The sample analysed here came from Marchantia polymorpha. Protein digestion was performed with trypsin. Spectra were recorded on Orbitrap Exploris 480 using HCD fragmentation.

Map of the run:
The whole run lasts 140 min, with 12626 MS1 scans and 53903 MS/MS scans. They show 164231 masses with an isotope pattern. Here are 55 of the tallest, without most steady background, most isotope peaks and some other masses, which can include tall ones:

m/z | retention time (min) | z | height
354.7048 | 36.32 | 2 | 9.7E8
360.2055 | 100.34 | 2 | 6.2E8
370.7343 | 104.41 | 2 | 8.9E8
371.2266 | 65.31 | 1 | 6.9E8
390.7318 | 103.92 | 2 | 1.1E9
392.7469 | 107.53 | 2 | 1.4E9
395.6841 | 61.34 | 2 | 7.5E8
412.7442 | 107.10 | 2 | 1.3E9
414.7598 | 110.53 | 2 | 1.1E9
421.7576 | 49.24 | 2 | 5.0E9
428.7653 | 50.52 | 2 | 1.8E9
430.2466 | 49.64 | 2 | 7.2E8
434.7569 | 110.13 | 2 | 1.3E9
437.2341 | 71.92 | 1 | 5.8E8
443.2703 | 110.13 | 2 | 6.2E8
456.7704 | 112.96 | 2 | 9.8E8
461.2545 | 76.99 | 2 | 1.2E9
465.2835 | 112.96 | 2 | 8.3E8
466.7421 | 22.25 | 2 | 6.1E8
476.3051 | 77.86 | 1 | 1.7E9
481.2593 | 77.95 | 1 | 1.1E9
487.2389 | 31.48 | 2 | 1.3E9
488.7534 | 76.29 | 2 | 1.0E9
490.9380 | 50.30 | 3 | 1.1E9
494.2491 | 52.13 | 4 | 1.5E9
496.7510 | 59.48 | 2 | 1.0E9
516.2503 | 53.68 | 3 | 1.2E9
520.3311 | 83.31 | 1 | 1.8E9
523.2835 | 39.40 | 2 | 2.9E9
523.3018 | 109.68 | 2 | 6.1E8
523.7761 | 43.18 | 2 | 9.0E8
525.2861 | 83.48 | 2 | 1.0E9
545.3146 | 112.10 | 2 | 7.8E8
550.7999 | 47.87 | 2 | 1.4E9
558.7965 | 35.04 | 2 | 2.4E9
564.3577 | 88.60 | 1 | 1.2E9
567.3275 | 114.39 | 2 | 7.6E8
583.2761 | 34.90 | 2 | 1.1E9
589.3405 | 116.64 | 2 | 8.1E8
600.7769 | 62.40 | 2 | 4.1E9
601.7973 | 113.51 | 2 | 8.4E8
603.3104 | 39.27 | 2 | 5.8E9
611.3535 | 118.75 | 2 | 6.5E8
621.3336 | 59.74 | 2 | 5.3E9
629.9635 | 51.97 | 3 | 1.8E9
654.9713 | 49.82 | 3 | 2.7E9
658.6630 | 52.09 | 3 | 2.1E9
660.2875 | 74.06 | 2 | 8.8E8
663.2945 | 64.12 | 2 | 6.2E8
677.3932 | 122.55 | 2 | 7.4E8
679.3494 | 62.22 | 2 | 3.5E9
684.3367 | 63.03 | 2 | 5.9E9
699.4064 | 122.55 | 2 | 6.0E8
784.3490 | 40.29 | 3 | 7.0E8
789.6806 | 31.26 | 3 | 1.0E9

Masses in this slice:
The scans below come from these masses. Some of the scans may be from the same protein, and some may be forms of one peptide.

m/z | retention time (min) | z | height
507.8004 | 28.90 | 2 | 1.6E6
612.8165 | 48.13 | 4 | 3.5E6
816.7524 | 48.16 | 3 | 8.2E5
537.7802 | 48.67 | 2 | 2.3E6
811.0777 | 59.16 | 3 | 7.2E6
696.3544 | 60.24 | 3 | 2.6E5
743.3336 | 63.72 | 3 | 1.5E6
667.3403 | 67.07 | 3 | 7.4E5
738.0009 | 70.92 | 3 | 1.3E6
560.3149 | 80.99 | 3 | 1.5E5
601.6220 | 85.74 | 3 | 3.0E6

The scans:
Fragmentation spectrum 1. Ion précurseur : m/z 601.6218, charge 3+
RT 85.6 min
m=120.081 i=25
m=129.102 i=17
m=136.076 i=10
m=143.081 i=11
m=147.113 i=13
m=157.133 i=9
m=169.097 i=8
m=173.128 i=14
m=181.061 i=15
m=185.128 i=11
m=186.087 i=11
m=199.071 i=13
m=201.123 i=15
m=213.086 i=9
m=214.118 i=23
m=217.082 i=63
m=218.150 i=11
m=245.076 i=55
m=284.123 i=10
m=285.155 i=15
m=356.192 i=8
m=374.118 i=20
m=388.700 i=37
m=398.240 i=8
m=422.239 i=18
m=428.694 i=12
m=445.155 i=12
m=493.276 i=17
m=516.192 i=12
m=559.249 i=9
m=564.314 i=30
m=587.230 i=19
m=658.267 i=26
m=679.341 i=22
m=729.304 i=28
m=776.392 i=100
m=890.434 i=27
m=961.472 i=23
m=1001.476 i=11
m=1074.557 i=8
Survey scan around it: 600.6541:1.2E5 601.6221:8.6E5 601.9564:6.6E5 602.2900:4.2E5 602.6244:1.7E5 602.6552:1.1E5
Proposed peptide: DEEAAAAALANPDAAGFAK
How sure: 99%
Other candidates: none
From: Uncharacterized protein (AXG93_4831s1400, A0A176W8N4)
Matched peaks:
  120.08 imm. F
  129.10 y1-18
  143.08 int AA
  147.11 y1
  157.13 int AL-28
  185.13 int AL
  186.09 int AN
  201.12 y2-17
  213.09 int PD
  214.12 int AAA
  217.08 a2
  218.15 y2
  245.08 b2
  284.12 int PDA
  285.16 int AAAA
  374.12 b3
  388.70 y8^2
  422.24 y4
  445.16 b4
  493.28 y5
  516.19 b5
  559.25 int PDAAGF
  564.31 y6
  587.23 b6
  658.27 b7
  679.34 y7
  729.30 b8
  776.39 y8
  890.43 y9
  961.47 y10
  1074.56 y11

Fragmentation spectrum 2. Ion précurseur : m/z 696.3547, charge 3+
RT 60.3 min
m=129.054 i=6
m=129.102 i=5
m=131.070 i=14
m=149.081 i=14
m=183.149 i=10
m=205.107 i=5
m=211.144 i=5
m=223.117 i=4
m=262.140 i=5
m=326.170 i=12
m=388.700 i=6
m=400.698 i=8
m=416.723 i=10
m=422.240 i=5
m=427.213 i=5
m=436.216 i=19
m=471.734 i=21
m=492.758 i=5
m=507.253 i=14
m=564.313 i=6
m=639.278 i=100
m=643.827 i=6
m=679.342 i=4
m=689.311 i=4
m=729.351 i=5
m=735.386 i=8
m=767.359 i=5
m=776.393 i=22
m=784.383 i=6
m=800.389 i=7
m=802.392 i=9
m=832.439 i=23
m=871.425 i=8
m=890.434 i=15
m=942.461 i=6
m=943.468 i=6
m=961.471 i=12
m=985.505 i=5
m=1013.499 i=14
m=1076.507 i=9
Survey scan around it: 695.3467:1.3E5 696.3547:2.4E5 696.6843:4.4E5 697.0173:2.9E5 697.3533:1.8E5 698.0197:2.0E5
Relative to scan 1, this peptide measures about 284.20 Da heavier. Recurring here: scan 1's y4, y6, y7, y8, y8^2, y9 and y10. Shifted by that mass: scan 1's b4 to 729.35 (b6 here), b5 to 800.39 (b7 here), b6 to 871.43 (b8 here), b7 to 942.46 (b9 here), b8 to 1013.50 (b10 here).
Proposed peptide: KRDEEAAAAALANPDAAGFAK
How sure: 99%
Other candidates: none
From: Uncharacterized protein (AXG93_4831s1400, A0A176W8N4)
Matched peaks:
  129.10 y1-18
  388.70 y8^2
  400.70 b7^2
  422.24 y4
  427.21 b8-18^2
  436.22 b8^2
  471.73 b9^2
  507.25 b10^2
  564.31 y6
  679.34 y7
  729.35 b6
  776.39 y8
  800.39 b7
  871.43 b8
  890.43 y9
  942.46 b9
  943.47 y10-18
  961.47 y10
  985.51 a10
  1013.50 b10

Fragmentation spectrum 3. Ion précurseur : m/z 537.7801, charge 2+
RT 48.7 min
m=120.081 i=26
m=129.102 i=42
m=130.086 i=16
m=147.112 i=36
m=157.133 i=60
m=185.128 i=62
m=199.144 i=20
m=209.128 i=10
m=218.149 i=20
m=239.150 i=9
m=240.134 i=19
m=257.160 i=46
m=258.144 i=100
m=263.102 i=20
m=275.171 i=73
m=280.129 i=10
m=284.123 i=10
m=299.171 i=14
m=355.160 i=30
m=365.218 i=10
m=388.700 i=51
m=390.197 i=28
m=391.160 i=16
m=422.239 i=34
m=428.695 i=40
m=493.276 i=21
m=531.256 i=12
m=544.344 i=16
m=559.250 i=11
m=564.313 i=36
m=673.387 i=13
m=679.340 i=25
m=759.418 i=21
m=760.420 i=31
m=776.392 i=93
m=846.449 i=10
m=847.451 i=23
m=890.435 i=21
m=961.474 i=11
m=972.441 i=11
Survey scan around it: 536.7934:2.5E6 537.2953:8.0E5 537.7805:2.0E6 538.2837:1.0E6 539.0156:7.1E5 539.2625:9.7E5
Relative to scan 1, this peptide measures about 728.30 Da lighter. The peaks in common include scan 1's y4, y5, y6, y7, y8, y8^2, y9 and y10.
Proposed peptide: LANPDAAGFAK
How sure: 99%
Other candidates: none
From: Uncharacterized protein (AXG93_4831s1400, A0A176W8N4)
Matched peaks:
  120.08 imm. F
  129.10 y1-18
  130.09 y1-17
  147.11 y1
  157.13 a2
  185.13 b2
  218.15 y2
  284.12 int PDA
  299.17 b3
  355.16 int PDAA
  365.22 y3
  388.70 y8^2
  422.24 y4
  493.28 y5
  559.25 int PDAAGF
  564.31 y6
  679.34 y7
  776.39 y8
  890.44 y9
  961.47 y10

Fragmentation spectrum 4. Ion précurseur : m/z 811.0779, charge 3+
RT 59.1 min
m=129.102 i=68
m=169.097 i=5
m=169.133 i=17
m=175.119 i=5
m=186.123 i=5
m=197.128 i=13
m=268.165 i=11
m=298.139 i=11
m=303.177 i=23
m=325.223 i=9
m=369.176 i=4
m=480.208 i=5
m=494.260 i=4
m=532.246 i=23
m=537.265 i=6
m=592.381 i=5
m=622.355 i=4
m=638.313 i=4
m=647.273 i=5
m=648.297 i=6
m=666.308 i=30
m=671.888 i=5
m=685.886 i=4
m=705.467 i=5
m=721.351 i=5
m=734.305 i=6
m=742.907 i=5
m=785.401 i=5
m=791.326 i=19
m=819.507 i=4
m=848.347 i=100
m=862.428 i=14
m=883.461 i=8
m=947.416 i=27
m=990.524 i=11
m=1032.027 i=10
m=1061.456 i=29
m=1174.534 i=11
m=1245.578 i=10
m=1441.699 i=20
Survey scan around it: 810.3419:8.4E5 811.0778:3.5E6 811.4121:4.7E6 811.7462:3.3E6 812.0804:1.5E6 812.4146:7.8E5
Proposed peptide: [-17.0265]-QEKPAEPVKPVALNVGGSDGGDGAR
How sure: 99%
Other candidates: none
From: Uncharacterized protein (AXG93_4831s1400, A0A176W8N4)
Matched peaks:
  169.10 int PA
  169.13 int PV-28
  175.12 y1
  197.13 int PV
  268.17 int PVA
  298.14 int PAE
  303.18 y3
  325.22 int PVK
  369.18 b3
  494.26 int PAEPV
  532.25 y6
  537.27 b5
  592.38 int PVKPVA
  622.36 int PAEPVK
  638.31 a6
  647.27 y7
  648.30 b6-18
  666.31 b6
  685.89 b13^2
  721.35 y16^2
  734.31 y8
  742.91 b14^2
  785.40 y17^2
  791.33 y9
  848.35 y10
  862.43 b8
  883.46 y19^2
  947.42 y11
  990.52 b9
  1032.03 y22^2
  1061.46 y12
  1174.53 y13
  1245.58 y14
  1441.70 y16

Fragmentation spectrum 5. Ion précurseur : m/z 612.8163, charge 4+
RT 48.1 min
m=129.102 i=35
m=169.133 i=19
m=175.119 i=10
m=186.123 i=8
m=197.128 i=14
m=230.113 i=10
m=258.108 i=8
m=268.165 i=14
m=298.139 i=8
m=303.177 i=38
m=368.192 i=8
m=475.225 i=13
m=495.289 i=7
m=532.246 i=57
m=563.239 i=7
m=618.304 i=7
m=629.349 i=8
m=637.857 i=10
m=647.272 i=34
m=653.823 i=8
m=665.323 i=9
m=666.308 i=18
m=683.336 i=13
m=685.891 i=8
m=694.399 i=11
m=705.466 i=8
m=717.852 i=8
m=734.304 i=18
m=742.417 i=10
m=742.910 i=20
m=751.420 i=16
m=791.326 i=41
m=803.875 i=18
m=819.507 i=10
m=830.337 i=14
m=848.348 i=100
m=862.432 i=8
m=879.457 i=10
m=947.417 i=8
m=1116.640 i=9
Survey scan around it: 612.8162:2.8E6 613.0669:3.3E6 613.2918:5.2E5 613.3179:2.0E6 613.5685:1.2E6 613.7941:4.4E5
Compared with scan 4, the neutral mass is about 17.02 Da heavier. The peaks in common include scan 4's y1, y3, y6, y7, y8, y9, y10 and y11. Moved by the same mass, divided by the ion's charge: scan 4's b6 to 683.34, b8 to 879.46, b13^2 to 694.40, b14^2 to 751.42.
Proposed peptide: QEKPAEPVKPVALNVGGSDGGDGAR
How sure: 99%
Other candidates: none
From: Uncharacterized protein (AXG93_4831s1400, A0A176W8N4)
Matched peaks:
  169.13 int PV-28
  175.12 y1
  197.13 int PV
  230.11 a2
  258.11 b2
  268.17 int PVA
  298.14 int PAE
  303.18 y3
  368.19 b3-18
  475.23 y5
  495.29 int PVALN
  532.25 y6
  629.35 b12-17^2
  637.86 b12^2
  647.27 y7
  665.32 b6-18
  666.31 b6-17
  683.34 b6
  685.89 b13-17^2
  694.40 b13^2
  734.30 y8
  742.42 b14-18^2
  742.91 b14-17^2
  751.42 b14^2
  791.33 y9
  830.34 y10-18
  848.35 y10
  862.43 b8-17
  879.46 b8
  947.42 y11

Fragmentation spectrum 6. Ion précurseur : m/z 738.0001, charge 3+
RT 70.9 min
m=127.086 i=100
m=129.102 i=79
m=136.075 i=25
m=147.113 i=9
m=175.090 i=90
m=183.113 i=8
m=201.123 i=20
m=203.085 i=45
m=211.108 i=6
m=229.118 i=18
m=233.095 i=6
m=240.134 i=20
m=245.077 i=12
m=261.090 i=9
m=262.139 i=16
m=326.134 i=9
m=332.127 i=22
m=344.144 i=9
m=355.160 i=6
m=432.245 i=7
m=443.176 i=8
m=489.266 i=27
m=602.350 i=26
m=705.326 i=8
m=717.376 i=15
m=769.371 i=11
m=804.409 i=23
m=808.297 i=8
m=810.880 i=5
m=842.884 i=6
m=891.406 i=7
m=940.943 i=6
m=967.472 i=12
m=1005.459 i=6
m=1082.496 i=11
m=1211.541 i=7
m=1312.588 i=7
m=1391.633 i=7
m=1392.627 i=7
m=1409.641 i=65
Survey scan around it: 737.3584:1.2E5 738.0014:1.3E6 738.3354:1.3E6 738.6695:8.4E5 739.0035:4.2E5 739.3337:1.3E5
Proposed peptide: AMEVDEKPTEDYSDIGGLDK
How sure: 99%
Other candidates: none
From: AAA+ ATPase domain-containing protein (AXG93_862s1010, A0A176WJA4)
Matched peaks:
  129.10 y1-18
  136.08 imm. Y
  147.11 y1
  175.09 a2
  201.12 int EV-28
  203.09 b2
  211.11 int EV-18
  229.12 int EV
  233.10 int ME-28
  245.08 int DE
  261.09 int ME
  262.14 y2
  326.13 int EVD-18
  332.13 b3
  344.14 int EVD
  432.25 y4
  443.18 int PTED
  489.27 y5
  602.35 y6
  705.33 y13^2
  717.38 y7
  769.37 y14^2
  804.41 y8
  891.41 y16^2
  940.94 y17^2
  967.47 y9
  1005.46 y18^2
  1082.50 y10
  1211.54 y11
  1312.59 y12
  1391.63 y13-18
  1392.63 y13-18 iso1
  1409.64 y13

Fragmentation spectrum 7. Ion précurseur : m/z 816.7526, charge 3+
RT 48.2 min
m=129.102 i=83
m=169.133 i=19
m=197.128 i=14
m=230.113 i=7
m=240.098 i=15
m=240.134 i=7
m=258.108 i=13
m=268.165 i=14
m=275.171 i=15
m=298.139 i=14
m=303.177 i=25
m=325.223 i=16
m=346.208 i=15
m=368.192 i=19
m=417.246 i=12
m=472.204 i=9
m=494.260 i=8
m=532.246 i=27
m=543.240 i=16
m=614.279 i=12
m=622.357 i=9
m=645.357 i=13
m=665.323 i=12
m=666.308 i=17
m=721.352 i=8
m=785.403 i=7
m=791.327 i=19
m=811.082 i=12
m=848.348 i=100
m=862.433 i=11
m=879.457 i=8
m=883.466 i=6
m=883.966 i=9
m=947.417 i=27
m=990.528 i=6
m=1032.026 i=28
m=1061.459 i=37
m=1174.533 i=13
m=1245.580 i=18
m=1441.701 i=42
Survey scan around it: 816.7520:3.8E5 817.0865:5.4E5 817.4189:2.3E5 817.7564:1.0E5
Same neutral mass as scan 5, in a different charge state and at about the same time. Recurring here: scan 5's b2, b8, y3, y6, y9, y10 and y11.
Proposed peptide: QEKPAEPVKPVALNVGGSDGGDGAR
How sure: 99%
Other candidates: none
From: Uncharacterized protein (AXG93_4831s1400, A0A176W8N4)
Matched peaks:
  169.13 int PV-28
  197.13 int PV
  230.11 a2
  240.10 b2-18
  258.11 b2
  268.17 int PVA
  298.14 int PAE
  303.18 y3
  325.22 int PVK
  368.19 b3-18
  494.26 int PAEPV
  532.25 y6
  622.36 int PAEPVK
  665.32 b6-18
  666.31 b6-17
  721.35 y16^2
  785.40 y17^2
  791.33 y9
  811.08 prec-17^3
  848.35 y10
  862.43 b8-17
  879.46 b8
  883.47 y19^2
  883.97 y19^2 iso1
  947.42 y11
  990.53 b9-17
  1032.03 y22^2
  1061.46 y12
  1174.53 y13
  1245.58 y14
  1441.70 y16

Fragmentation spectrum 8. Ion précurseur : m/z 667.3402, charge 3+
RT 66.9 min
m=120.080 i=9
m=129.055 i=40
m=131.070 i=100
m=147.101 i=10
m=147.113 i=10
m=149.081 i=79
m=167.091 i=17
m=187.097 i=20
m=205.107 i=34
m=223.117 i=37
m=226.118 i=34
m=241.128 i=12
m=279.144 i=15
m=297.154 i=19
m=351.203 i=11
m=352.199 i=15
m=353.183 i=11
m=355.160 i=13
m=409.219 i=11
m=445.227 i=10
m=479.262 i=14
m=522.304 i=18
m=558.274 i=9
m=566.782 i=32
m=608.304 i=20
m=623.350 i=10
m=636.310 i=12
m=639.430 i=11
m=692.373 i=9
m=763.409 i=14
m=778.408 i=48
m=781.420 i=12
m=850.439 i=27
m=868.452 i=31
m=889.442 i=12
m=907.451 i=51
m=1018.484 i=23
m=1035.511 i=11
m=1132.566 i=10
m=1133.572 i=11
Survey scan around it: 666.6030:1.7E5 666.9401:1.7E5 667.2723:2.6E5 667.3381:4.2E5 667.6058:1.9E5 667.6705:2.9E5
Proposed peptide: TLHGLTSASPQEGIEQGFK
How sure: 99%
Other candidates: none
From: Plasma membrane ATPase (Mp_3g12410, A0AAF6B028)
Matched peaks:
  120.08 imm. F
  147.11 y1
  226.12 int PQ
  351.20 y3
  352.20 b3
  355.16 int PQE
  409.22 b4
  445.23 y8-18^2
  479.26 y4
  522.30 b5
  558.27 y10-17^2
  566.78 y10^2
  608.30 y5
  623.35 b6
  692.37 b7-18
  763.41 b8-18
  778.41 y7
  781.42 b8
  850.44 b9-18
  868.45 b9
  889.44 y8-18
  907.45 y8
  1018.48 y9-17
  1035.51 y9
  1132.57 y10
  1133.57 y10 iso1

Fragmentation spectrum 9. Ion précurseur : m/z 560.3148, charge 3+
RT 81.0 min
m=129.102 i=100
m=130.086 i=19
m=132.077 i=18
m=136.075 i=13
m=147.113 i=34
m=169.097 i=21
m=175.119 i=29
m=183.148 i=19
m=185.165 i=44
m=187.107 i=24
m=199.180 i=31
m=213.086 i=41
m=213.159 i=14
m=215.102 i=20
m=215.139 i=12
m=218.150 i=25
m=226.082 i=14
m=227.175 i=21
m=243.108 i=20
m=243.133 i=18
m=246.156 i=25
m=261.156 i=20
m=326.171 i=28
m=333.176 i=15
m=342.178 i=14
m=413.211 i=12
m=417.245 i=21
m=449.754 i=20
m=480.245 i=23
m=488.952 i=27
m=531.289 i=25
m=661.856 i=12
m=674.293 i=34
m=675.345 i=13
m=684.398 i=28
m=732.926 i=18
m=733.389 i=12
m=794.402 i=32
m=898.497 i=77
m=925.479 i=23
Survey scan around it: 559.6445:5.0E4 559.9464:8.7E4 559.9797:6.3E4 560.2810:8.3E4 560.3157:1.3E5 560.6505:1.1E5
Proposed peptide: VDPDILKPGDLVGVNK
How sure: 90%
Other candidates: none
From: AAA+ ATPase domain-containing protein (AXG93_862s1010, A0A176WJA4)
Matched peaks:
  129.10 y1-18
  130.09 y1-17
  147.11 y1
  187.11 a2
  215.10 b2
  261.16 y2
  326.17 int PDI
  417.25 y4
  449.75 y9^2
  488.95 y14^3
  684.40 y13^2
  732.93 y14^2
  898.50 y9

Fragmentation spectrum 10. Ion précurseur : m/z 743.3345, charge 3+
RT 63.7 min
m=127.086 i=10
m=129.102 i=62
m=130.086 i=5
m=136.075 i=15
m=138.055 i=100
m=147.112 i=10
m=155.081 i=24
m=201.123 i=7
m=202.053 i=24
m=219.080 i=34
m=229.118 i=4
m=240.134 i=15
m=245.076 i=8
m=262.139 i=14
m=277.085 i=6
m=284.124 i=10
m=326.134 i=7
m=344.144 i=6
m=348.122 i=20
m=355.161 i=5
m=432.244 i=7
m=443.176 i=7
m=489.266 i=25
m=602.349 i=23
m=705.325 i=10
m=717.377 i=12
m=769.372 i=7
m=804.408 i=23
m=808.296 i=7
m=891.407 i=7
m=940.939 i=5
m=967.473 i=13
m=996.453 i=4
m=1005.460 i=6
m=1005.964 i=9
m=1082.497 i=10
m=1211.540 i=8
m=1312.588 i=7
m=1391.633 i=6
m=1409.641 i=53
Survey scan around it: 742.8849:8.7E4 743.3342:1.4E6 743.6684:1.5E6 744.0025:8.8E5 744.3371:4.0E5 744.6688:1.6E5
Relative to scan 6, the neutral mass is about 16.00 Da heavier. The peaks in common include scan 6's y11, y12, y13, y13^2, y14^2, y16^2, y17^2 and y18^2. Shifted by that mass: scan 6's b3 to 348.12.
Proposed peptide: AM[+15.9949]EVDEKPTEDYSDIGGLDK
How sure: 99%
Other candidates: none
From: AAA+ ATPase domain-containing protein (AXG93_862s1010, A0A176WJA4)
Matched peaks:
  129.10 y1-18
  130.09 y1-17
  136.08 imm. Y
  147.11 y1
  155.08 b2-64
  201.12 int EV-28
  219.08 b2
  229.12 int EV
  245.08 int DE
  262.14 y2
  277.09 int M[+15.9949]E
  284.12 b3-64
  326.13 int EVD-18
  344.14 int EVD
  348.12 b3
  432.24 y4
  443.18 int PTED
  489.27 y5
  602.35 y6
  705.33 y13^2
  717.38 y7
  769.37 y14^2
  804.41 y8
  891.41 y16^2
  940.94 y17^2
  967.47 y9
  996.45 y18-18^2
  1005.46 y18^2
  1005.96 y18^2 iso1
  1082.50 y10
  1211.54 y11
  1312.59 y12
  1391.63 y13-18
  1409.64 y13

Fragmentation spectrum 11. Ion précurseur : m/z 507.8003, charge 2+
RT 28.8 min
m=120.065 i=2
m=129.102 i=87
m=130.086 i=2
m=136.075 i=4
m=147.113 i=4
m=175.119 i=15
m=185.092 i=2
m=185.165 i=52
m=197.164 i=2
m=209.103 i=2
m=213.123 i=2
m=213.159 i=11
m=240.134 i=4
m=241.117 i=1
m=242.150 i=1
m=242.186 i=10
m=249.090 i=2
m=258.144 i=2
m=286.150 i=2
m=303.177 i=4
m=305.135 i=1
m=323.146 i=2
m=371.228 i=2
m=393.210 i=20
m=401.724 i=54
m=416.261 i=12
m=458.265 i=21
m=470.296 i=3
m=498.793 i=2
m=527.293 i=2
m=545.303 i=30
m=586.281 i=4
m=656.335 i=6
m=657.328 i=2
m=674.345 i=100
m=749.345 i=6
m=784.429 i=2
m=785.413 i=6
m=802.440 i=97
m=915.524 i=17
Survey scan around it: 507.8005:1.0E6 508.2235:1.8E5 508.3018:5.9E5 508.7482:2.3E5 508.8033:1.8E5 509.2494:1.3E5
Proposed peptide: VLKEELQR
How sure: 99%
Other candidates: none
From: AAA+ ATPase domain-containing protein (AXG93_862s1010, A0A176WJA4)
Matched peaks:
  175.12 y1
  185.17 a2
  213.16 b2
  240.13 int KE-18
  242.15 int LQ
  242.19 int LK
  258.14 int KE
  286.15 y2-17
  303.18 y2
  371.23 int LKE
  393.21 y6-17^2
  401.72 y6^2
  416.26 y3
  458.27 y7^2
  470.30 b4
  498.79 prec-18^2
  527.29 y4-18
  545.30 y4
  656.34 y5-18
  674.35 y5
  784.43 y6-18
  785.41 y6-17
  802.44 y6
  915.52 y7

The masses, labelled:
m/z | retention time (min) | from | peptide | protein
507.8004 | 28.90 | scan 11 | VLKEELQR | AAA+ ATPase domain-containing protein (A0A176WJA4)
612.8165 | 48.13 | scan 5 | QEKPAEPVKPVALNVGGSDGGDGAR | Uncharacterized protein (A0A176W8N4)
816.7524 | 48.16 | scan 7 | QEKPAEPVKPVALNVGGSDGGDGAR | Uncharacterized protein (A0A176W8N4)
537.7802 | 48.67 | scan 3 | LANPDAAGFAK | Uncharacterized protein (A0A176W8N4)
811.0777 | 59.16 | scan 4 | [-17.0265]-QEKPAEPVKPVALNVGGSDGGDGAR | Uncharacterized protein (A0A176W8N4)
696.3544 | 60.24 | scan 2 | KRDEEAAAAALANPDAAGFAK | Uncharacterized protein (A0A176W8N4)
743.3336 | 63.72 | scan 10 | AM[+15.9949]EVDEKPTEDYSDIGGLDK | AAA+ ATPase domain-containing protein (A0A176WJA4)
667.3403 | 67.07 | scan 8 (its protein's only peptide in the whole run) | TLHGLTSASPQEGIEQGFK | Plasma membrane ATPase (A0AAF6B028) (rests on one peptide)
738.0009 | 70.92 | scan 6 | AMEVDEKPTEDYSDIGGLDK | AAA+ ATPase domain-containing protein (A0A176WJA4)
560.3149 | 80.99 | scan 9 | VDPDILKPGDLVGVNK | AAA+ ATPase domain-containing protein (A0A176WJA4)
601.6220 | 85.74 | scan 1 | DEEAAAAALANPDAAGFAK | Uncharacterized protein (A0A176W8N4)

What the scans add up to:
- Scans 1, 2, 3, 4, 5 and 7: 4 peptides of Uncharacterized protein (AXG93_4831s1400, A0A176W8N4). These scans cover residues 11-31 and 52-76 of its 477 residues.
- Scans 6, 9, 10 and 11: 3 peptides of AAA+ ATPase domain-containing protein (AXG93_862s1010, A0A176WJA4). These scans cover residues 38-45, 125-140 and 159-178 of its 424 residues.